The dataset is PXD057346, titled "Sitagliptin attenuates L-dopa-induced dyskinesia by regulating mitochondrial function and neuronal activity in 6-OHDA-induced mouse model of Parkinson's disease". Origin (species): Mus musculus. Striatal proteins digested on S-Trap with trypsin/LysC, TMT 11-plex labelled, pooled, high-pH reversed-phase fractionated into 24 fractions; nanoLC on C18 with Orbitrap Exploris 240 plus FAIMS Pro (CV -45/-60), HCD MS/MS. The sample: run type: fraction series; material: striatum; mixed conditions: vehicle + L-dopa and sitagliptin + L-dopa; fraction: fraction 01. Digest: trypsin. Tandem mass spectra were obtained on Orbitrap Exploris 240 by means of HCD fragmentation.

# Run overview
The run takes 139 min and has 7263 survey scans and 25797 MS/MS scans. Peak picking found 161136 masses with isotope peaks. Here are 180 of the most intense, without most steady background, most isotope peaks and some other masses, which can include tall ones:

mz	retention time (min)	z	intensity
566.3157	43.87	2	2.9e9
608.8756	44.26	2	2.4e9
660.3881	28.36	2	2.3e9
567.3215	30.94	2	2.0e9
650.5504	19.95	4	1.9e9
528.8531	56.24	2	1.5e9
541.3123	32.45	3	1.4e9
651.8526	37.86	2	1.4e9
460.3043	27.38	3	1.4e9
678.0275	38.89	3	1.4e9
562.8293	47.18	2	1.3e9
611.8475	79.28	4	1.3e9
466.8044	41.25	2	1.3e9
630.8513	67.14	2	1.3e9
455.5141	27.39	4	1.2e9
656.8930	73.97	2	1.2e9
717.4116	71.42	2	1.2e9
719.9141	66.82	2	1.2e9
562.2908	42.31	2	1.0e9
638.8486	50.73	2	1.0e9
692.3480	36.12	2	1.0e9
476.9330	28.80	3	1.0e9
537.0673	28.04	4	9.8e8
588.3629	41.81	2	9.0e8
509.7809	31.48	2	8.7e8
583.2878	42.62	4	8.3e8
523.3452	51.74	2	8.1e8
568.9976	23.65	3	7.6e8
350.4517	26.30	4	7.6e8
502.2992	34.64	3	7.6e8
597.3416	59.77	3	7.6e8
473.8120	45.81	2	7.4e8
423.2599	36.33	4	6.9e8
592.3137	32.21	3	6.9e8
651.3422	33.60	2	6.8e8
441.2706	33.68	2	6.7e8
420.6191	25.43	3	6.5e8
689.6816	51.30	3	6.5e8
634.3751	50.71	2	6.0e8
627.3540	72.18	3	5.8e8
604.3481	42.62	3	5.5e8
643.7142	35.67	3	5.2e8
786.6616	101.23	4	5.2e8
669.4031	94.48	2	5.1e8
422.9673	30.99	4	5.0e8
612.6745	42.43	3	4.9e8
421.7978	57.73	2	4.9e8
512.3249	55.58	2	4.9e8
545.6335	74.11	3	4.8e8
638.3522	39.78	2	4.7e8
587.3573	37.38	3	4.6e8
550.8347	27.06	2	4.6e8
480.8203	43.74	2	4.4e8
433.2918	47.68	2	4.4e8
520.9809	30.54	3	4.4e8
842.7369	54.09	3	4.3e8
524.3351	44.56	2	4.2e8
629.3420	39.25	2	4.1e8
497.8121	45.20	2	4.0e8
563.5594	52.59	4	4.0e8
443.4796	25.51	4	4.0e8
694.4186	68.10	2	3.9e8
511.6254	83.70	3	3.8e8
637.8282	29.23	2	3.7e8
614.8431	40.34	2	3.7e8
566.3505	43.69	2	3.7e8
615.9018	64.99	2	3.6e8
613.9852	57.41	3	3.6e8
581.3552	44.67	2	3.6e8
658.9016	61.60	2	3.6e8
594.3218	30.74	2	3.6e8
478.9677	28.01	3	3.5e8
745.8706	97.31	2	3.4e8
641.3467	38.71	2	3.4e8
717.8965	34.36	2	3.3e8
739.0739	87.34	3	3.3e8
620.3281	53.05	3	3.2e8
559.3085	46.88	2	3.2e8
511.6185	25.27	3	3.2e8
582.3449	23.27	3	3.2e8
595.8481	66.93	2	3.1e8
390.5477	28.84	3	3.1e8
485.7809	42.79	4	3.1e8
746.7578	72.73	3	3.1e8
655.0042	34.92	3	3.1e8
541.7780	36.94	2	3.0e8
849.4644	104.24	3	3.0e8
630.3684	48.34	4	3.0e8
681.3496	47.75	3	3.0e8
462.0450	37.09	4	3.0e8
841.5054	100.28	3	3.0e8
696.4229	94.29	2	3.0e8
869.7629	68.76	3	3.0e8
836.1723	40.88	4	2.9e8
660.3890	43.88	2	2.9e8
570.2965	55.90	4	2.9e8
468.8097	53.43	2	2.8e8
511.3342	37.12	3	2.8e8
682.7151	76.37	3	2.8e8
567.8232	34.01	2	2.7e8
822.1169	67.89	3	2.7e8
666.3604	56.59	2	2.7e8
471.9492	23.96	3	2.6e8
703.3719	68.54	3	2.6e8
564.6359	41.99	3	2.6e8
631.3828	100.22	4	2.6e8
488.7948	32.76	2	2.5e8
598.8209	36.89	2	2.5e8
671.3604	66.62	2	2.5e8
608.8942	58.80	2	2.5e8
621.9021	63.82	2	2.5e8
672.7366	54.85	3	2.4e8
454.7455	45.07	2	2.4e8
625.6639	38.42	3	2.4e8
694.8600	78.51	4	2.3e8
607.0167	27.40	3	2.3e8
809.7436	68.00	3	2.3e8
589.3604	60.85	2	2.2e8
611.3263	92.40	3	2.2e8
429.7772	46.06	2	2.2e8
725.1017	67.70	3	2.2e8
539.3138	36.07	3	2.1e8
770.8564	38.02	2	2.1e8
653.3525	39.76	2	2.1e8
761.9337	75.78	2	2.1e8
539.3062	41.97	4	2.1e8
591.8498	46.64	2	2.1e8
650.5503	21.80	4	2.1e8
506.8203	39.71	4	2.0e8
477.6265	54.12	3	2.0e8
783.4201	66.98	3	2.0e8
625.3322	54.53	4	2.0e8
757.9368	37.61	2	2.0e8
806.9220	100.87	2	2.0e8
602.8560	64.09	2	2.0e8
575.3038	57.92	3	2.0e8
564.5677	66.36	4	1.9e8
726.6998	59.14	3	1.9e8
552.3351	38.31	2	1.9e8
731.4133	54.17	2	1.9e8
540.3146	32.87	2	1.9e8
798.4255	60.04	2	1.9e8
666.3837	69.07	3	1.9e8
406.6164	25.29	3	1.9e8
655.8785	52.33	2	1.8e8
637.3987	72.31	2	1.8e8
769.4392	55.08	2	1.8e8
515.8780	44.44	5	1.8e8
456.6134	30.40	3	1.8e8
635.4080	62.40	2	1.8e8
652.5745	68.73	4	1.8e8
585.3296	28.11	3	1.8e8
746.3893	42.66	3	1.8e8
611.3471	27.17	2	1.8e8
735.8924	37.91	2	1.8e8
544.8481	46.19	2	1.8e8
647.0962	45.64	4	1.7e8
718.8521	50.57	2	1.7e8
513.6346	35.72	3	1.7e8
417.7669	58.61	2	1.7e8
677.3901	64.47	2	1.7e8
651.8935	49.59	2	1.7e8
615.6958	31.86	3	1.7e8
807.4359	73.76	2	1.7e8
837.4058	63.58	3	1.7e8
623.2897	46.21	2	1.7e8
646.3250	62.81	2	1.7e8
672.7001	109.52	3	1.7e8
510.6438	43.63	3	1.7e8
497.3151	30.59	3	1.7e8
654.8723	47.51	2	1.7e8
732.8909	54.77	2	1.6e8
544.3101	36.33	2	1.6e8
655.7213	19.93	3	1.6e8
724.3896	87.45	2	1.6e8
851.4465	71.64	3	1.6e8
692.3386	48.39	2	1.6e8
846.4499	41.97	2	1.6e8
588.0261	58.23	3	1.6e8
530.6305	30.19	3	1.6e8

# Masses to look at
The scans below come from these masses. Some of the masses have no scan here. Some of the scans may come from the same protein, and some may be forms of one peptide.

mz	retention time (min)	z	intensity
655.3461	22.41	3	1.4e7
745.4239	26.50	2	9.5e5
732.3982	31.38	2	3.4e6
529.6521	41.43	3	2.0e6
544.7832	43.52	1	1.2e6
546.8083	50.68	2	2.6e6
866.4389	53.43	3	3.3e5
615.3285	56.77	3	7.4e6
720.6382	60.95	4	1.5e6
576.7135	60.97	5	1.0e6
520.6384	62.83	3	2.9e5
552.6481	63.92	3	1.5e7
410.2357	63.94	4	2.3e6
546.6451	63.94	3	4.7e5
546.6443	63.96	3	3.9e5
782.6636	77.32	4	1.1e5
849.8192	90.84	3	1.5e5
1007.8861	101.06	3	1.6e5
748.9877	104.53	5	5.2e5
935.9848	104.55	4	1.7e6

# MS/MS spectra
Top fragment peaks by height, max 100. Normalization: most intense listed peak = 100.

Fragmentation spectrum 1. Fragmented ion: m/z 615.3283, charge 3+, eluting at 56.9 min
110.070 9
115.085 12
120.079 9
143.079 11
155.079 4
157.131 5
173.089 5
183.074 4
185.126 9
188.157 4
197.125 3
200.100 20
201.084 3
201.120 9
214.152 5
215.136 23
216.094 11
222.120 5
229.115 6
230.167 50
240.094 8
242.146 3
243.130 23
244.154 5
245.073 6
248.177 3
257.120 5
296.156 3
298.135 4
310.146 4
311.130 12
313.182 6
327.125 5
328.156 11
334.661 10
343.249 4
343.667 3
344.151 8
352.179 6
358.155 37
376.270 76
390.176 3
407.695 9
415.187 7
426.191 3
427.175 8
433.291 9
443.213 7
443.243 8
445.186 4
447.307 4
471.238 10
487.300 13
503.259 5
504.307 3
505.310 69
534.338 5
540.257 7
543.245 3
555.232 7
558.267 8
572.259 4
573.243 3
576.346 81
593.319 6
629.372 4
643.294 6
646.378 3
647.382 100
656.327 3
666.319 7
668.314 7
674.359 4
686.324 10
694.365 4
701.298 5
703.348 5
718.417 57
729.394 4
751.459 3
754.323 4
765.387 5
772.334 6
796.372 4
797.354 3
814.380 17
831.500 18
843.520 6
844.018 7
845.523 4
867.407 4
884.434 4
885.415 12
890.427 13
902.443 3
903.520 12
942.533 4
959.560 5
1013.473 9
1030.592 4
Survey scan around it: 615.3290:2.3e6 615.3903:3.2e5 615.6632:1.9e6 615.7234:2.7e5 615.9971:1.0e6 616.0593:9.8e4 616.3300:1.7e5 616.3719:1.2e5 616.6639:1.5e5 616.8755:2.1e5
Ranking:
1. IEDLSQQAQLAAAEK(+229.16)	99%
Peak annotations: 115.085 = int. AA-CO, 143.079 = int. AA, 157.131 = int. LA-CO, 173.089 = int. AE-CO, 183.074 = int. AE-H2O, 185.126 = int. LA, 200.100 = int. QA, 201.084 = int. AE, 201.120 = int. LS, 214.152 = int. QL-CO, 215.136 = a2, 216.094 = int. SQ, 229.115 = int. DL, 230.167 = cleaved tag, 242.146 = int. QL, 243.130 = b2, 244.154 = y2-H2O^2+, 245.073 = int. ED, 257.120 = int. QQ, 313.182 = int. AQL, 328.156 = int. QQA, 344.151 = int. SQQ, 358.155 = b3, 376.270 = y1, 415.187 = int. SQQA, 443.243 = a4, 445.186 = int. EDLS, 471.238 = b4, 487.300 = y2-H2O, 505.310 = y2, 540.257 = b5-H2O, 558.267 = b5, 576.346 = y3, 629.372 = y4-H2O, 647.382 = y4, 668.314 = b6-H2O, 686.324 = b6, 718.417 = y5, 796.372 = b7-H2O, 797.354 = b7-NH3, 814.380 = b7, 831.500 = y6, 867.407 = b8-H2O, 885.415 = b8, 942.533 = y7-NH3, 959.560 = y7, 1013.473 = b9, 1030.592 = y8

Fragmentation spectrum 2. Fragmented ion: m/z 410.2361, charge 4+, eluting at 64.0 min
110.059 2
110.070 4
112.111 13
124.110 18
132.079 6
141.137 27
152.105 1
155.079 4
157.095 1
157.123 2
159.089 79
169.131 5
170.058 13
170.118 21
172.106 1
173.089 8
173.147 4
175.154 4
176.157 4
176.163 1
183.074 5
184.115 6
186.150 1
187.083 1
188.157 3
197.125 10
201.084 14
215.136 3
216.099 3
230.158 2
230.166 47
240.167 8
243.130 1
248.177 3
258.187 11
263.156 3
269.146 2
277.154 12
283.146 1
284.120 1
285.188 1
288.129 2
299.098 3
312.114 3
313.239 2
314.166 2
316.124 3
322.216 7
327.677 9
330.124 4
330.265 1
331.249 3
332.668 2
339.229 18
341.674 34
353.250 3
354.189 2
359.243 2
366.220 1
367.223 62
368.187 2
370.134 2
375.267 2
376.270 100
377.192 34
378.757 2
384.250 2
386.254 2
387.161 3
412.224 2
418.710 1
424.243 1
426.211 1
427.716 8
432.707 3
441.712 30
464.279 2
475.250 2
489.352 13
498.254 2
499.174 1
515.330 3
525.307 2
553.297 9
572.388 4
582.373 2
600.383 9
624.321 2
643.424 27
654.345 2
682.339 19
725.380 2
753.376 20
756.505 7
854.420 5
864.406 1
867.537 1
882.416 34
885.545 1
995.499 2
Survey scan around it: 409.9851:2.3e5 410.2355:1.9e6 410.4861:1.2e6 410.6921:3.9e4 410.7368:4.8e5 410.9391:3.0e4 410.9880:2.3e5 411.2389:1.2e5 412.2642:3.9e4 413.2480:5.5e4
Ranking:
1. (+229.16)-HWEAELAT(-18.01)LK(+229.16)	90%
Peak annotations: 110.070 = Imm-H, 155.079 = int. AT(-18.01), 159.089 = Imm-W, 169.131 = int. T(-18.01)L-CO, 173.089 = int. EA-CO, 183.074 = int. EA-H2O, 184.115 = b1^2+, 197.125 = int. T(-18.01)L, 201.084 = int. EA, 215.136 = int. EL-CO, 230.166 = cleaved tag, 243.130 = int. EL, 277.154 = b2^2+, 288.129 = int. WE-CO, 312.114 = int. EAE-H2O, 314.166 = int. AEL, 316.124 = int. WE, 322.216 = y4^2+, 330.124 = int. EAE, 332.668 = b3-H2O^2+, 339.229 = a1, 341.674 = b3^2+, 359.243 = y1-NH3, 367.223 = b1, 368.187 = b4-H2O^2+, 376.270 = y1, 377.192 = b4^2+, 378.757 = y5^2+, 387.161 = int. WEA, 432.707 = b5-H2O^2+, 441.712 = b5^2+, 489.352 = y2, 498.254 = b6^2+, 525.307 = a2, 553.297 = b2, 572.388 = y3, 643.424 = y4, 654.345 = a3, 682.339 = b3, 725.380 = a4, 753.376 = b4, 756.505 = y5, 854.420 = a5, 864.406 = b5-H2O, 867.537 = y6-H2O, 882.416 = b5, 885.545 = y6, 995.499 = b6

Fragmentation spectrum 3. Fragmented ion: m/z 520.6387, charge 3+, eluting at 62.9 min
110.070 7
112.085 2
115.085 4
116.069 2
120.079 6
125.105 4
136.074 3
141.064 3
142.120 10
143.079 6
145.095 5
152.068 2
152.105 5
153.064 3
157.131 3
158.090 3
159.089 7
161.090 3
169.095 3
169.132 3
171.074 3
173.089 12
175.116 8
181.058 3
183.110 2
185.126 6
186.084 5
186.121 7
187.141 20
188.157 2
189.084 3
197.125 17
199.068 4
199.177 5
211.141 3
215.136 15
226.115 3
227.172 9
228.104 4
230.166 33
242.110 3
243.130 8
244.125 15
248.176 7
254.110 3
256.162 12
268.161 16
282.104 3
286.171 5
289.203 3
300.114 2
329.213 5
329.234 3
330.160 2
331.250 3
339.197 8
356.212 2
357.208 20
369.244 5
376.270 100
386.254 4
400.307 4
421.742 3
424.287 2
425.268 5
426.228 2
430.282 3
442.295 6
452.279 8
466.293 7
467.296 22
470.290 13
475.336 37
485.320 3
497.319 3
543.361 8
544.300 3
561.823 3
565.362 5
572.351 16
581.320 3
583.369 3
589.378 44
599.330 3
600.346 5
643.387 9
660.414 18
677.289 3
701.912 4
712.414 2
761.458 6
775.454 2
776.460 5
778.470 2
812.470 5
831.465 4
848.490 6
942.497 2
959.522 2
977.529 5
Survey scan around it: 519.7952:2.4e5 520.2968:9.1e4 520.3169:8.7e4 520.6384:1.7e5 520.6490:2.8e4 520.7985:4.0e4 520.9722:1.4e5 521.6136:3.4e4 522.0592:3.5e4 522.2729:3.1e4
Ranking:
1. LTAALLESTANVK(+229.16)	99%
Peak annotations: 115.085 = int. AA-CO, 143.079 = int. AA, 145.095 = int. TA-CO, 157.131 = int. AL-CO, 158.090 = int. AN-CO, 161.090 = int. ST-CO, 171.074 = int. ST-H2O, 173.089 = int. TA, 185.126 = int. AL, 186.084 = int. AN, 187.141 = a2, 189.084 = int. ST, 197.125 = b2-H2O, 199.177 = int. LL-CO, 215.136 = b2, 226.115 = int. TAA-H2O, 227.172 = int. LL, 230.166 = cleaved tag, 243.130 = int. LE, 244.125 = int. TAA, 256.162 = int. AAL, 268.161 = b3-H2O, 286.171 = b3, 329.213 = a4, 330.160 = int. LES, 339.197 = b4-H2O, 356.212 = int. LLE, 357.208 = b4, 369.244 = int. AALL, 376.270 = y1, 442.295 = a5, 452.279 = b5-H2O, 470.290 = b5, 475.336 = y2, 565.362 = b6-H2O, 572.351 = y3-NH3, 583.369 = b6, 589.378 = y3, 643.387 = y4-NH3, 660.414 = y4, 712.414 = b7, 761.458 = y5, 831.465 = y6-NH3, 848.490 = y6, 959.522 = y7-H2O, 977.529 = y7

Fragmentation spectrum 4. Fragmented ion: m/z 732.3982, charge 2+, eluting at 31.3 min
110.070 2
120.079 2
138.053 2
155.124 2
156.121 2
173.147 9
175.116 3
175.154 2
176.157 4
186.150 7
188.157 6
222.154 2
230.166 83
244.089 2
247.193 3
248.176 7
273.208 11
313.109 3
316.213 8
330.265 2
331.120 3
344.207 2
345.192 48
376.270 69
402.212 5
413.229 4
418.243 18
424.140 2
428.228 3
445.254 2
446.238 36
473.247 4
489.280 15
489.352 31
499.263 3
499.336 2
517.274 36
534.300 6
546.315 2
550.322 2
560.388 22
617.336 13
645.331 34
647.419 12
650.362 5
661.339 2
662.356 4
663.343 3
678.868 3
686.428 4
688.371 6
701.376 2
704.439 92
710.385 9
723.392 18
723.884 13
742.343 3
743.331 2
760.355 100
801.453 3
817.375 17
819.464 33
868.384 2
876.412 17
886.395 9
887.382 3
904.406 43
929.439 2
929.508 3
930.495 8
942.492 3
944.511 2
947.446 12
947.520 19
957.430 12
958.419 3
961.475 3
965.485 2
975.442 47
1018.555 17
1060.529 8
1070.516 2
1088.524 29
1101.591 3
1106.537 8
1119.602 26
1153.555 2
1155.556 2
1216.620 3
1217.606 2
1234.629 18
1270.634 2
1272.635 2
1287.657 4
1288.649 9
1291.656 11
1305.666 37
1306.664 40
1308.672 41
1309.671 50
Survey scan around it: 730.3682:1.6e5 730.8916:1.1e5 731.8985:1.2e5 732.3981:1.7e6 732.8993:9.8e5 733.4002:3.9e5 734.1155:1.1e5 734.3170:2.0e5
Ranking:
1. (+229.16)-DTAQDGSAIK(+229.16)	99%
Peak annotations: 230.166 = cleaved tag, 244.089 = int. QD, 331.120 = int. DGSA, 344.207 = y5-NH3^2+, 345.192 = b1, 376.270 = y1, 418.243 = a2, 428.228 = b2-H2O, 446.238 = b2, 489.280 = a3, 489.352 = y2, 499.263 = b3-H2O, 517.274 = b3, 560.388 = y3, 617.336 = a4, 645.331 = b4, 647.419 = y4, 686.428 = y5-H2O, 704.439 = y5, 723.392 = p-H2O^2+, 723.884 = p-NH3^2+, 742.343 = b5-H2O, 743.331 = b5-NH3, 760.355 = b5, 801.453 = y6-H2O, 817.375 = b6, 819.464 = y6, 876.412 = a7, 886.395 = b7-H2O, 887.382 = b7-NH3, 904.406 = b7, 929.508 = y7-H2O, 930.495 = y7-NH3, 947.446 = a8, 947.520 = y7, 957.430 = b8-H2O, 958.419 = b8-NH3, 975.442 = b8, 1018.555 = y8, 1060.529 = a9, 1070.516 = b9-H2O, 1088.524 = b9, 1101.591 = y9-H2O, 1119.602 = y9

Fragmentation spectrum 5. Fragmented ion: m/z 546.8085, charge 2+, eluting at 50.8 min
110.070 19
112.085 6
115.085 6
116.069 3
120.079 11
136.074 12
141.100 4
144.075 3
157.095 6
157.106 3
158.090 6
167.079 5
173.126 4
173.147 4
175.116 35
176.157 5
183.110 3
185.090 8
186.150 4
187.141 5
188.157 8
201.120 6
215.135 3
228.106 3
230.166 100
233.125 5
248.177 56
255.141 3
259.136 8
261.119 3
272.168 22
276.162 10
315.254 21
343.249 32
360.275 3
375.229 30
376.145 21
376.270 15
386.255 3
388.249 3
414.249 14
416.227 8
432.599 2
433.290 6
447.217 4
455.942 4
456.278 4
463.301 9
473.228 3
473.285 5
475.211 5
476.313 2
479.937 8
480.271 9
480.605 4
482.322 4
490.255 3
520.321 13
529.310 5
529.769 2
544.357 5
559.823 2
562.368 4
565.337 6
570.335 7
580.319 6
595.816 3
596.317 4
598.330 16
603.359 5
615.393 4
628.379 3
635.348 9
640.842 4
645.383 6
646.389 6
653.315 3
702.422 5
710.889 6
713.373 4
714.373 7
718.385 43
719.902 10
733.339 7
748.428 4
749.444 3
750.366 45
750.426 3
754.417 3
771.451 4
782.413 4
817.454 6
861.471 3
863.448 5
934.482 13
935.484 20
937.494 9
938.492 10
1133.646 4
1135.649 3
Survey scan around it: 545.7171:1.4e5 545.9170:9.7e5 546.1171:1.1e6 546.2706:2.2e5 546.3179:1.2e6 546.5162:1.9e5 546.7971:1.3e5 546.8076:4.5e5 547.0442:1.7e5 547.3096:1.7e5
Ranking:
1. (+229.16)-LPYDVTR	99%
Peak annotations: 112.085 = Imm-R-NH3, 136.074 = Imm-Y, 157.106 = y1-H2O, 158.090 = y1-NH3, 175.116 = y1, 230.166 = cleaved tag, 259.136 = y2-NH3, 276.162 = y2, 315.254 = a1, 343.249 = b1, 375.229 = y3, 376.145 = int. PYD, 473.228 = y4-NH3, 475.211 = int. PYDV, 490.255 = y4, 603.359 = b3, 653.315 = y5, 718.385 = b4, 733.339 = y6-NH3, 750.366 = y6, 817.454 = b5

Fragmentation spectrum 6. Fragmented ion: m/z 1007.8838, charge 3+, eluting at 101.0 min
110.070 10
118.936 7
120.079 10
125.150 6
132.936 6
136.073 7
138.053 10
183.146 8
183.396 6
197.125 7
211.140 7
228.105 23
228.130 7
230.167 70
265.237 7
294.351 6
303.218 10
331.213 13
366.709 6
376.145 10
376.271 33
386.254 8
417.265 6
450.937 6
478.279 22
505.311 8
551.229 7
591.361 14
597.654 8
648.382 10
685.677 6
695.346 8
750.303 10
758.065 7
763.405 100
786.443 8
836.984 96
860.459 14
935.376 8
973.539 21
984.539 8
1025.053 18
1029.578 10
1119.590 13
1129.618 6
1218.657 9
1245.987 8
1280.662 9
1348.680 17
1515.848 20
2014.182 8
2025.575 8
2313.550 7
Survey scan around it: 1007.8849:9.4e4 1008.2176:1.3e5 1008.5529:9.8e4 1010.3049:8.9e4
Ranking:
1. (+229.16)-TFLGDPIPYDPK(+229.16)VTAEELAEK(+229.16) with an M+1 precursor	99%
Peak annotations: 120.079 = Imm-F, 136.073 = Imm-Y, 183.146 = int. PI-CO, 211.140 = int. PI, 230.167 = cleaved tag, 303.218 = a1, 331.213 = b1, 376.145 = int. PYD, 376.271 = y1, 478.279 = b2, 505.311 = y2, 591.361 = b3, 648.382 = b4, 763.405 = b5, 836.984 = y11^2+, 860.459 = b6, 973.539 = b7, 1119.590 = y8, 1129.618 = y16^2+, 1218.657 = y9, 1348.680 = b10

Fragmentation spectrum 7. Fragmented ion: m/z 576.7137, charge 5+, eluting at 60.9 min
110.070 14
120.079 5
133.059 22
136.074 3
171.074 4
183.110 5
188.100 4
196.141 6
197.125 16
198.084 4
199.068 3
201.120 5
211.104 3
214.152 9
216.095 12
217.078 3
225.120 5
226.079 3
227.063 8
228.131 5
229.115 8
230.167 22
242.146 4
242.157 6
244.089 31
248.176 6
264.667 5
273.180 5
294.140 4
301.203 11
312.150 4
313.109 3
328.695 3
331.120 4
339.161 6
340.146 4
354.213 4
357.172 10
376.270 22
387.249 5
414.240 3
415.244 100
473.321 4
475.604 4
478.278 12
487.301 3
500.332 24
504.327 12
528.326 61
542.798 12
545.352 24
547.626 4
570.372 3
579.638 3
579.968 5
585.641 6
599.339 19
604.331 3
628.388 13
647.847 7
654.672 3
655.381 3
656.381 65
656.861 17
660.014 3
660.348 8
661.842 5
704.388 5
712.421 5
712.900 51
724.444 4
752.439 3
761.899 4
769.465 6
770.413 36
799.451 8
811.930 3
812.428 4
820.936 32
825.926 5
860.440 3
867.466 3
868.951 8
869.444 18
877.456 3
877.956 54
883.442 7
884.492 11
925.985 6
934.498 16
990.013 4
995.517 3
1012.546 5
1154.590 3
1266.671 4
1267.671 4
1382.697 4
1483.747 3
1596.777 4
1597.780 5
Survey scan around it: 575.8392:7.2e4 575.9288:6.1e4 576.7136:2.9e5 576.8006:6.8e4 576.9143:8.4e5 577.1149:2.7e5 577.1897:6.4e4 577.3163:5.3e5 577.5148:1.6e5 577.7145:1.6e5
Ranking:
1. (+229.16)-ANLQIDQINTDLNLERSHAQK(+229.16)	99%
Peak annotations: 110.070 = Imm-H, 188.100 = int. NT-CO, 198.084 = int. NT-H2O, 199.068 = int. TD-H2O, 201.120 = int. ID-CO, 214.152 = int. LQ-CO, 216.095 = int. NT, 217.078 = int. TD, 228.131 = int. NL, 229.115 = int. ID, 230.167 = cleaved tag, 242.146 = int. LQ, 244.089 = int. DQ, 301.203 = b1, 313.109 = int. NTD-H2O, 331.120 = int. NTD, 357.172 = int. QID, 376.270 = y1, 387.249 = a2, 415.244 = b2, 475.604 = y10^3+, 478.278 = y6^2+, 487.301 = y2-NH3, 500.332 = a3, 504.327 = y2, 528.326 = b3, 542.798 = y7^2+, 547.626 = y12^3+, 585.641 = y13^3+, 599.339 = y8^2+, 628.388 = a4, 647.847 = y9-NH3^2+, 656.381 = b4, 704.388 = y10-NH3^2+, 712.421 = y4, 712.900 = y10^2+, 752.439 = b5-NH3, 761.899 = y11-NH3^2+, 769.465 = b5, 770.413 = y11^2+, 799.451 = y5, 811.930 = y12-H2O^2+, 812.428 = y12-NH3^2+, 820.936 = y12^2+, 867.466 = b6-NH3, 868.951 = y13-H2O^2+, 869.444 = y13-NH3^2+, 877.956 = y13^2+, 884.492 = b6, 925.985 = y14-NH3^2+, 934.498 = y14^2+, 990.013 = y15-NH3^2+, 995.517 = b7-NH3, 1012.546 = b7

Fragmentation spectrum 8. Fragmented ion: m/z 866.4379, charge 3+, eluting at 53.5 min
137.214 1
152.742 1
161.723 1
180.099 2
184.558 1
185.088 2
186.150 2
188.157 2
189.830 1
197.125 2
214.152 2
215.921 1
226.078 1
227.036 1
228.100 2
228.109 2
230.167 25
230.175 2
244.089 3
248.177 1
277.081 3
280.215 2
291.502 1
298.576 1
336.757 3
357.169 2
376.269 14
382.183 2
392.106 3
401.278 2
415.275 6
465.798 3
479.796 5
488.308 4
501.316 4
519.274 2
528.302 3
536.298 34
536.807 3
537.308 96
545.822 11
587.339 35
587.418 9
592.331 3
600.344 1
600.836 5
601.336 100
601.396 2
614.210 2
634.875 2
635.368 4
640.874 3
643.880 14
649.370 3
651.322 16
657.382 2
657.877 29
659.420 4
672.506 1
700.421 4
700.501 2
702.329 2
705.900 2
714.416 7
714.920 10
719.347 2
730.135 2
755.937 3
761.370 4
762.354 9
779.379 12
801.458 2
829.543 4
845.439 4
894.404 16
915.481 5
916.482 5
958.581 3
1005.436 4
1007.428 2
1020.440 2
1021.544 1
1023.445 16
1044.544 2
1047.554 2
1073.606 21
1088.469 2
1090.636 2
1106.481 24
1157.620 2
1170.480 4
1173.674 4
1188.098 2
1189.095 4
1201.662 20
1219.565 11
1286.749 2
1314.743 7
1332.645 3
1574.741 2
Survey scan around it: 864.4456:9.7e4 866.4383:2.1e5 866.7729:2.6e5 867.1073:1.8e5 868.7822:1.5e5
Ranking:
1. (+229.16)-K(+229.16)LEEDQIIM(+15.99)EDQN(+0.98)C(+57.02)K(+229.16)	99%
Peak annotations: 230.167 = cleaved tag, 244.089 = int. DQ, 277.081 = int. M(+15.99)E, 357.169 = int. DQI, 376.269 = y1, 392.106 = int. M(+15.99)ED, 415.275 = b3^2+, 479.796 = b4^2+, 519.274 = y2-NH3, 528.302 = b5-H2O^2+, 536.298 = y2, 537.308 = b5^2+, 587.418 = b1, 592.331 = b6-H2O^2+, 601.336 = b6^2+, 649.370 = b7-NH3^2+, 651.322 = y3, 657.877 = b7^2+, 672.506 = a2, 700.501 = b2, 705.900 = b8-NH3^2+, 714.416 = b8^2+, 714.920 = b8^2+ isotope, 761.370 = y4-H2O, 762.354 = y4-NH3, 779.379 = y4, 829.543 = b3, 894.404 = y5, 958.581 = b4, 1005.436 = y6-H2O, 1023.445 = y6, 1073.606 = b5, 1106.481 = y7-CH4SO, 1170.480 = y7, 1173.674 = a6, 1201.662 = b6, 1219.565 = y8-CH4SO, 1286.749 = a7, 1314.743 = b7, 1332.645 = y9-CH4SO

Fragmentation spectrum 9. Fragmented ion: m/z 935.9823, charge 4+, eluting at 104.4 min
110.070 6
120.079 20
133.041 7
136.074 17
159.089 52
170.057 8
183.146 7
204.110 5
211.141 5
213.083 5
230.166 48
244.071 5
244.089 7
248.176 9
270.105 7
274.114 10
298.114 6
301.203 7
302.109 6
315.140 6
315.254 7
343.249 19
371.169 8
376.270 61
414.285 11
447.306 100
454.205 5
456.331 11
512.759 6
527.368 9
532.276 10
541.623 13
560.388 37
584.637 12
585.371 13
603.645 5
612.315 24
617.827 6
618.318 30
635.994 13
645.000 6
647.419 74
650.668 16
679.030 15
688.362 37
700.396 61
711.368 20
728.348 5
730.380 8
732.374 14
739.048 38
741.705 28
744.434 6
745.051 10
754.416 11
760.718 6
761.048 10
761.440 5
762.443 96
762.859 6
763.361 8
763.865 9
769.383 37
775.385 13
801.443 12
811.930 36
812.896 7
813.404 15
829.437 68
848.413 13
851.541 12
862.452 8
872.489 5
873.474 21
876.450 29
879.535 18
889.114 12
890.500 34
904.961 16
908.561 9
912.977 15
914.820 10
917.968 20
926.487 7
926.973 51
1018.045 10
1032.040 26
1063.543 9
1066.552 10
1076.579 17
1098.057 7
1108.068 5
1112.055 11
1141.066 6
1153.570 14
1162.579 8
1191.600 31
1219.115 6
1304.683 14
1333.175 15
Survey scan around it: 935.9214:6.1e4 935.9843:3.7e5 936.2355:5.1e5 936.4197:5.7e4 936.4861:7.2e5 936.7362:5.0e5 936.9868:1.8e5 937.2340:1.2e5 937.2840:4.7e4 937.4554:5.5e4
Ranking:
1. (+229.16)-ILEDEPHSK(+229.16)DETPLC(+57.02)TLLDWQDSLAK(+229.16)	99%
Peak annotations: 110.070 = Imm-H, 133.041 = Imm-C(cam), 159.089 = Imm-W, 183.146 = int. PL-CO, 211.141 = int. PL, 230.166 = cleaved tag, 244.089 = int. QD, 274.114 = int. DW-CO, 302.109 = int. DW, 315.140 = int. WQ, 315.254 = a1, 343.249 = b1, 371.169 = int. PLC(+57.02), 376.270 = y1, 447.306 = y2, 456.331 = b2, 532.276 = b7^2+, 541.623 = b10^3+, 560.388 = y3, 584.637 = b11^3+, 585.371 = b3, 618.318 = b12^3+, 647.419 = y4, 650.668 = b13^3+, 688.362 = b14^3+, 700.396 = b4, 741.705 = b15^3+, 744.434 = y5-H2O, 754.416 = b9^2+, 762.443 = y5, 775.385 = b16^3+, 801.443 = a5, 811.930 = b10^2+, 829.437 = b5, 872.489 = y6-H2O, 873.474 = y6-NH3, 876.450 = b11^2+, 889.114 = b19^3+, 890.500 = y6, 917.968 = b12-H2O^2+, 926.487 = b6, 926.973 = b12^2+, 1032.040 = b14^2+, 1063.543 = b7, 1076.579 = y7, 1112.055 = b15^2+, 1153.570 = b16-H2O^2+, 1162.579 = b16^2+, 1191.600 = y8, 1219.115 = b17^2+, 1304.683 = y9, 1333.175 = b19^2+

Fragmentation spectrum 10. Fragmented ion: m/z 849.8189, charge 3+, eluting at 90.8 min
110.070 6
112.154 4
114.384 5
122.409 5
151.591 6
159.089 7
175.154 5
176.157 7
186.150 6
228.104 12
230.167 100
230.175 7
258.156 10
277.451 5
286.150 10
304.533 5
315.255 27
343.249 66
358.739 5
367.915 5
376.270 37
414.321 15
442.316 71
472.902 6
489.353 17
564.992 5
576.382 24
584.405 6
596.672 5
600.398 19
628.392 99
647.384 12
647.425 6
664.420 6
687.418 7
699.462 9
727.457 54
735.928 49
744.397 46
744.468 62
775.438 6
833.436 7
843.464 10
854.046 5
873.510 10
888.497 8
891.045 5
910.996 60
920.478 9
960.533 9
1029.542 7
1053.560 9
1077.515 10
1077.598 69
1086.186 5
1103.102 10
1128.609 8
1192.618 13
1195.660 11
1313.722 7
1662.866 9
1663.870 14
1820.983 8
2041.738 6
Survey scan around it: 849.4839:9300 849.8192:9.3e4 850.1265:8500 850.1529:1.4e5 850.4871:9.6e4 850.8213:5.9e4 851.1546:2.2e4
Ranking:
1. (+229.16)-LVWVPSSK(+229.16)N(+0.98)GFEPASLK(+229.16)	99%
Peak annotations: 159.089 = Imm-W, 230.167 = cleaved tag, 258.156 = int. VW-CO, 286.150 = int. VW, 315.255 = a1, 343.249 = b1, 376.270 = y1, 414.321 = a2, 442.316 = b2, 489.353 = y2, 576.382 = y3, 600.398 = a3, 628.392 = b3, 647.425 = y4, 699.462 = a4, 727.457 = b4, 735.928 = b9^2+, 744.397 = int. PSSK(+229.16)N(+0.98), 744.468 = y5, 775.438 = y10^2+, 873.510 = y6, 910.996 = y13^2+, 960.533 = y14^2+, 1053.560 = y15^2+, 1077.598 = y8, 1103.102 = y16^2+, 1192.618 = y9, 1820.983 = y13

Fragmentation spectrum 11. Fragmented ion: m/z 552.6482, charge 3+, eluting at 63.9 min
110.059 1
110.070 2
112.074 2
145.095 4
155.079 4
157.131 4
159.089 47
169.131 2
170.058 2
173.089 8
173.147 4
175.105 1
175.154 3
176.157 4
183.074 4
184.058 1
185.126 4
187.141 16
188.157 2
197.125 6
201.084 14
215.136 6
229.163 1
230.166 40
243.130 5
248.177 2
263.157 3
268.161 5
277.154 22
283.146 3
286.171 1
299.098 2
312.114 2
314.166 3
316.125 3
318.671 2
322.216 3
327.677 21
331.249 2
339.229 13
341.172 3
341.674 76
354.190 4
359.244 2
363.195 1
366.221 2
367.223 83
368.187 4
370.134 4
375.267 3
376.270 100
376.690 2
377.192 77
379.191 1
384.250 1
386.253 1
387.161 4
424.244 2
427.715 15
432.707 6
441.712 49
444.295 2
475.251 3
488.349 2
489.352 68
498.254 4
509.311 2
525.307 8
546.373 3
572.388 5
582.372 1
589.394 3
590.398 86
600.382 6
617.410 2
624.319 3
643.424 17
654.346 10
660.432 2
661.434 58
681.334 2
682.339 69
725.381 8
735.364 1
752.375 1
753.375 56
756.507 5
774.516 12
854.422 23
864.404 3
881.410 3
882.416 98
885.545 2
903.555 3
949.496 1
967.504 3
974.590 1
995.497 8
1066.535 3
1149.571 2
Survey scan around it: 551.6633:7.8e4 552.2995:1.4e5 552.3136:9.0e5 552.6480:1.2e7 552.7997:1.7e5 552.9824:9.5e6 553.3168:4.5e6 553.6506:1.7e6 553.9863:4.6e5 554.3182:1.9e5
Relative to scan 2, the neutral mass is about 18.01 Da heavier. Recurring here: scan 2's b4, b4^2+, b5, b5^2+, b6, b6^2+, y1 and y2. Moved by the same mass: scan 2's y3 to 590.398, y4 to 661.434, y5 to 774.516, y6 to 903.555.
Ranking:
1. (+229.16)-HWEAELATLK(+229.16)	99%
Peak annotations: 110.070 = Imm-H, 145.095 = int. AT-CO, 155.079 = int. AT-H2O, 157.131 = int. LA-CO, 159.089 = Imm-W, 173.089 = int. AT, 183.074 = int. EA-H2O, 185.126 = int. LA, 187.141 = int. TL-CO, 197.125 = int. TL-H2O, 201.084 = int. EA, 215.136 = int. TL, 230.166 = cleaved tag, 243.130 = int. EL, 268.161 = int. LAT-H2O, 277.154 = b2^2+, 286.171 = int. LAT, 314.166 = int. AEL, 316.125 = int. WE, 322.216 = y4-H2O^2+, 339.229 = a1, 341.674 = b3^2+, 359.244 = y1-NH3, 367.223 = b1, 368.187 = b4-H2O^2+, 376.270 = y1, 377.192 = b4^2+, 387.161 = int. WEA, 432.707 = b5-H2O^2+, 441.712 = b5^2+, 489.352 = y2, 498.254 = b6^2+, 525.307 = a2, 572.388 = y3-H2O, 590.398 = y3, 643.424 = y4-H2O, 654.346 = a3, 661.434 = y4, 682.339 = b3, 725.381 = a4, 735.364 = b4-H2O, 753.375 = b4, 756.507 = y5-H2O, 774.516 = y5, 854.422 = a5, 864.404 = b5-H2O, 882.416 = b5, 885.545 = y6-H2O, 903.555 = y6, 967.504 = a6, 974.590 = y7, 995.497 = b6, 1066.535 = b7, 1149.571 = b8-H2O

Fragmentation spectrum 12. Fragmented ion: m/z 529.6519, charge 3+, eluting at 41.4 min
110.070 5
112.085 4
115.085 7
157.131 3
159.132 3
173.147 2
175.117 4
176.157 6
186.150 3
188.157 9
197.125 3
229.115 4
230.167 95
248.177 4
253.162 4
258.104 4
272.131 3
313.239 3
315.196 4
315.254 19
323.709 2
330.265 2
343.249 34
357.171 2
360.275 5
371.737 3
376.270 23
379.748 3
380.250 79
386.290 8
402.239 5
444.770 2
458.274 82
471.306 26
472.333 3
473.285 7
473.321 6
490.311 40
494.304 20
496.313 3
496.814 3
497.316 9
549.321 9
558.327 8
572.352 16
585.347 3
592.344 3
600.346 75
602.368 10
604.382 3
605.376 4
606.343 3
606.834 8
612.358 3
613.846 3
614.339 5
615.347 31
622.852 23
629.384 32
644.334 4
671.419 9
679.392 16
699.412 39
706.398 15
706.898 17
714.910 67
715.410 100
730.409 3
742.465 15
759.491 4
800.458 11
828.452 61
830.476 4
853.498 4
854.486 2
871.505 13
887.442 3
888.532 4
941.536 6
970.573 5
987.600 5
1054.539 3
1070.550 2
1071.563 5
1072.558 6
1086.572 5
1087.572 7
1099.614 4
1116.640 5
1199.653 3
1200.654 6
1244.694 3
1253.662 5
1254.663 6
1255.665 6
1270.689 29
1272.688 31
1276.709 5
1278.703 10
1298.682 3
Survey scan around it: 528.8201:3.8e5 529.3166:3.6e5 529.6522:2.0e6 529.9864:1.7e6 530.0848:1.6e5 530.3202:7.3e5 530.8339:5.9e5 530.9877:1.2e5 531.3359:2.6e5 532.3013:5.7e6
Ranking:
1. (+229.16)-LQEVEIRNK(+229.16)	99%
Peak annotations: 112.085 = Imm-R-NH3, 229.115 = int. EV, 230.167 = cleaved tag, 258.104 = int. QE, 315.196 = y3-NH3^2+, 315.254 = a1, 323.709 = y3^2+, 343.249 = b1, 357.171 = int. QEV, 371.737 = y4-NH3^2+, 376.270 = y1, 380.250 = y4^2+, 444.770 = y5^2+, 471.306 = b2, 473.285 = y2-NH3, 490.311 = y2, 494.304 = y6^2+, 549.321 = b7^2+, 572.352 = a3, 600.346 = b3, 606.343 = b8^2+, 613.846 = y8-H2O^2+, 614.339 = y8-NH3^2+, 622.852 = y8^2+, 629.384 = y3-NH3, 671.419 = a4, 699.412 = b4, 742.465 = y4-NH3, 759.491 = y4, 800.458 = a5, 828.452 = b5, 871.505 = y5-NH3, 888.532 = y5, 941.536 = b6, 970.573 = y6-NH3, 987.600 = y6, 1099.614 = y7-NH3, 1116.640 = y7, 1244.694 = y8

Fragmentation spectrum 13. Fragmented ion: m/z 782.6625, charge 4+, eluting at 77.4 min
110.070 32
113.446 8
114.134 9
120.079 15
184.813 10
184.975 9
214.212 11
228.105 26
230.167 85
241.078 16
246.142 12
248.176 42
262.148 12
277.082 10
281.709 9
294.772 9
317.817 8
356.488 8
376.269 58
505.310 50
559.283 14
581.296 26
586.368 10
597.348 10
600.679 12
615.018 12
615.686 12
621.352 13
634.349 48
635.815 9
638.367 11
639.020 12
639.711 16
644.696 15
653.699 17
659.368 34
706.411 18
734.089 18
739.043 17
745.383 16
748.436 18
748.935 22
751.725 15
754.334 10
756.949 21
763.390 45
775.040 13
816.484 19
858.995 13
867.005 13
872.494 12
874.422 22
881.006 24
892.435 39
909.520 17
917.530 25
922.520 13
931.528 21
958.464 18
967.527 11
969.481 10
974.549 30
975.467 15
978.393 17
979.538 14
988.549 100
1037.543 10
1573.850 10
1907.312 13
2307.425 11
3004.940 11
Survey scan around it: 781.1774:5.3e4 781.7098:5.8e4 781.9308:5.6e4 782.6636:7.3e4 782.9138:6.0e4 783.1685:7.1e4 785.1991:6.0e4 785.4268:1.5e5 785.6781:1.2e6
Ranking:
1. (+229.16)-K(+229.16)LLEDRVAEFTTNLM(+15.99)EEEEK(+229.16)	90%
Peak annotations: 120.079 = Imm-F, 230.167 = cleaved tag, 376.269 = y1, 505.310 = y2, 621.352 = b12^3+, 634.349 = y3, 659.368 = b13^3+, 745.383 = y4-H2O, 748.436 = b9-NH3^2+, 748.935 = b9-NH3^2+ isotope, 756.949 = b9^2+, 763.390 = y4, 872.494 = b11-NH3^2+, 874.422 = y5-H2O, 881.006 = b11^2+, 892.435 = y5, 922.520 = b12-H2O^2+, 931.528 = b12^2+, 975.467 = y6-CH4SO, 979.538 = b13-H2O^2+, 988.549 = b13^2+

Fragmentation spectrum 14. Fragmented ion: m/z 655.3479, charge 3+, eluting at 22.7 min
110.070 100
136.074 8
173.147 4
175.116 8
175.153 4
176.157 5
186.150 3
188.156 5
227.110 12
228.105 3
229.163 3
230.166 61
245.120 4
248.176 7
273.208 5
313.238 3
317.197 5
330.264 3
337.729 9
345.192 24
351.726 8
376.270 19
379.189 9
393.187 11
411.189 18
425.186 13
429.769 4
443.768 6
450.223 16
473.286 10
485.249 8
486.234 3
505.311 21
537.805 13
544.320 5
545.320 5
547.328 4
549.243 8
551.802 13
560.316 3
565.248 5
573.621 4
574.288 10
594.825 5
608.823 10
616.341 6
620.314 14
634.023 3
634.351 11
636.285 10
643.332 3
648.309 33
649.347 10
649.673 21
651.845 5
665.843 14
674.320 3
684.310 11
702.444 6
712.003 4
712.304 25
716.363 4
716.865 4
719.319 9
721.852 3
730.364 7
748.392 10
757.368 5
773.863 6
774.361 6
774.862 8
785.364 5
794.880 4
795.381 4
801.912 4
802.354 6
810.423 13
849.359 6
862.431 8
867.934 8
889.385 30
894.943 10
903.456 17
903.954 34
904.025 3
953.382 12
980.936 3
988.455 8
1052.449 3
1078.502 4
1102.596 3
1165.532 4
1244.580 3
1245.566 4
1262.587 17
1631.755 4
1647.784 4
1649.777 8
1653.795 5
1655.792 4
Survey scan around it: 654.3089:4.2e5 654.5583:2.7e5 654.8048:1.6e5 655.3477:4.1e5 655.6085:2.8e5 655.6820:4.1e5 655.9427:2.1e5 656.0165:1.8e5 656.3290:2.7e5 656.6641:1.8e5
Ranking:
1. (+229.16)-DK(+229.16)PSSENNEEK(+229.16)	99%
Peak annotations: 230.166 = cleaved tag, 317.197 = a1, 345.192 = b1, 351.726 = b2^2+, 376.270 = y1, 443.768 = b4^2+, 505.311 = y2, 551.802 = b6^2+, 608.823 = b7^2+, 616.341 = y3-H2O, 634.351 = y3, 649.347 = p-H2O^3+, 649.673 = p-NH3^3+, 665.843 = b8^2+, 702.444 = b2, 721.852 = b9-NH3^2+, 730.364 = b9^2+, 748.392 = y4, 794.880 = b10^2+, 795.381 = b10^2+ isotope, 801.912 = y10-NH3^2+, 810.423 = y10^2+, 862.431 = y5, 1078.502 = y7, 1102.596 = b6, 1165.532 = y8, 1244.580 = y9-H2O, 1245.566 = y9-NH3, 1262.587 = y9

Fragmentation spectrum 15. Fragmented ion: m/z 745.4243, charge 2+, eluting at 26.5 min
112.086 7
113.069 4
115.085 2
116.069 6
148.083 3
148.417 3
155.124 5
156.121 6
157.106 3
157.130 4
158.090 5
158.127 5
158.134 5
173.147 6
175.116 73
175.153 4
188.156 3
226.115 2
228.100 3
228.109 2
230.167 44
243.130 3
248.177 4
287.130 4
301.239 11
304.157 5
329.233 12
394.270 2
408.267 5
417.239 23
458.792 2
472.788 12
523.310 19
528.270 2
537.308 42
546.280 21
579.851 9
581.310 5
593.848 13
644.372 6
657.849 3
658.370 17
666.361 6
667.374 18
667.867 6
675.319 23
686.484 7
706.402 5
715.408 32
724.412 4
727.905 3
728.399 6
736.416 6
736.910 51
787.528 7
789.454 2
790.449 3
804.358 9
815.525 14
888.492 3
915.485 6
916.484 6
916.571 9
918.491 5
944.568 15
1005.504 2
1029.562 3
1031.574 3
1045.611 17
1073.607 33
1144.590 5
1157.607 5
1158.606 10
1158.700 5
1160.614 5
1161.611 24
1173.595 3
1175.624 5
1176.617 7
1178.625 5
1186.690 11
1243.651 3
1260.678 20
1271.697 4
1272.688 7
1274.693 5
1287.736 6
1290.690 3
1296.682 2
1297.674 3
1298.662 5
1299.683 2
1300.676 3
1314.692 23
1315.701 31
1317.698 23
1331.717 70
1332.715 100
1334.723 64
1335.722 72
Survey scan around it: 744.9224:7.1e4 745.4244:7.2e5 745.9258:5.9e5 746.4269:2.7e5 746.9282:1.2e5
Ranking:
1. (+229.16)-VK(+229.16)EEEIER	99%
Peak annotations: 112.086 = Imm-R-NH3, 157.106 = y1-H2O, 158.090 = y1-NH3, 175.116 = y1, 230.167 = cleaved tag, 287.130 = y2-NH3, 301.239 = a1, 304.157 = y2, 329.233 = b1, 417.239 = y3, 472.788 = b4^2+, 528.270 = y4-H2O, 537.308 = b5^2+, 546.280 = y4, 581.310 = y7^2+, 593.848 = b6^2+, 658.370 = b7^2+, 675.319 = y5, 686.484 = b2, 736.416 = p-H2O^2+, 736.910 = p-NH3^2+, 787.528 = a3, 804.358 = y6, 815.525 = b3, 916.571 = a4, 944.568 = b4, 1045.611 = a5, 1073.607 = b5, 1144.590 = y7-NH3, 1158.700 = a6, 1161.611 = y7, 1186.690 = b6

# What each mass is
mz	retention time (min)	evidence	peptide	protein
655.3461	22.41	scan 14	(+229.16)-DK(+229.16)PSSENNEEK(+229.16)	Arid1a
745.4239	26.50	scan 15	(+229.16)-VK(+229.16)EEEIER	Homer1
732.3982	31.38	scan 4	(+229.16)-DTAQDGSAIK(+229.16)	RIKEN cDNA D430041D05 gene (A0A2R8VKG2)
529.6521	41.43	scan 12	(+229.16)-LQEVEIRNK(+229.16)	Homer1
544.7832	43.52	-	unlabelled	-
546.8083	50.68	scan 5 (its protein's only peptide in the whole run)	(+229.16)-LPYDVTR	Phf8 (or a close relative) (rests on one peptide)
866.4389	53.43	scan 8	(+229.16)-K(+229.16)LEEDQIIM(+15.99)EDQN(+0.98)C(+57.02)K(+229.16)	Myh9
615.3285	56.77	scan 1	IEDLSQQAQLAAAEK(+229.16)	Naca
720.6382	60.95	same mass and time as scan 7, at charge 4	(+229.16)-ANLQIDQINTDLNLERSHAQK(+229.16)	Myh9
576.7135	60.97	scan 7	(+229.16)-ANLQIDQINTDLNLERSHAQK(+229.16)	Myh9
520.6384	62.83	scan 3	LTAALLESTANVK(+229.16)	Homer1
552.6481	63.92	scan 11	(+229.16)-HWEAELATLK(+229.16)	Homer1
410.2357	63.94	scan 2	(+229.16)-HWEAELAT(-18.01)LK(+229.16)	Homer1
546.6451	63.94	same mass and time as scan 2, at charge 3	(+229.16)-HWEAELAT(-18.01)LK(+229.16)	Homer1
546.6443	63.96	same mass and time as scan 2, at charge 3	(+229.16)-HWEAELAT(-18.01)LK(+229.16)	Homer1
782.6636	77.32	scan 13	(+229.16)-K(+229.16)LLEDRVAEFTTNLM(+15.99)EEEEK(+229.16)	Myh9
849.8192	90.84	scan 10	(+229.16)-LVWVPSSK(+229.16)N(+0.98)GFEPASLK(+229.16)	Myh9
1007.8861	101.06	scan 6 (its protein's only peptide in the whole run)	(+229.16)-TFLGDPIPYDPK(+229.16)VTAEELAEK(+229.16) with an M+1 precursor	Tmem68 (rests on one peptide)
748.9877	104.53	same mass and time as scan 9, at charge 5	(+229.16)-ILEDEPHSK(+229.16)DETPLC(+57.02)TLLDWQDSLAK(+229.16)	Arid1a
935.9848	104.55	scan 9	(+229.16)-ILEDEPHSK(+229.16)DETPLC(+57.02)TLLDWQDSLAK(+229.16)	Arid1a

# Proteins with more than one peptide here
- Scans 2, 3, 11, 12 and 15: 4 peptides of Homer protein homolog 1 (Homer1, Q9Z2Y3). These scans cover residues 194-203, 209-221, 274-281 and 303-311 of its 366 residues.
- Scans 7, 8, 10 and 13: 4 peptides of Myosin-9 (Myh9, Q8VDD5). These scans cover residues 31-47, 975-989, 995-1014 and 1755-1775 of its 1960 residues.
- Scans 9 and 14: 2 peptides of AT-rich interactive domain-containing protein 1A (Arid1a, A2BH40). These scans cover residues 1792-1802 and 1952-1977 of its 2283 residues.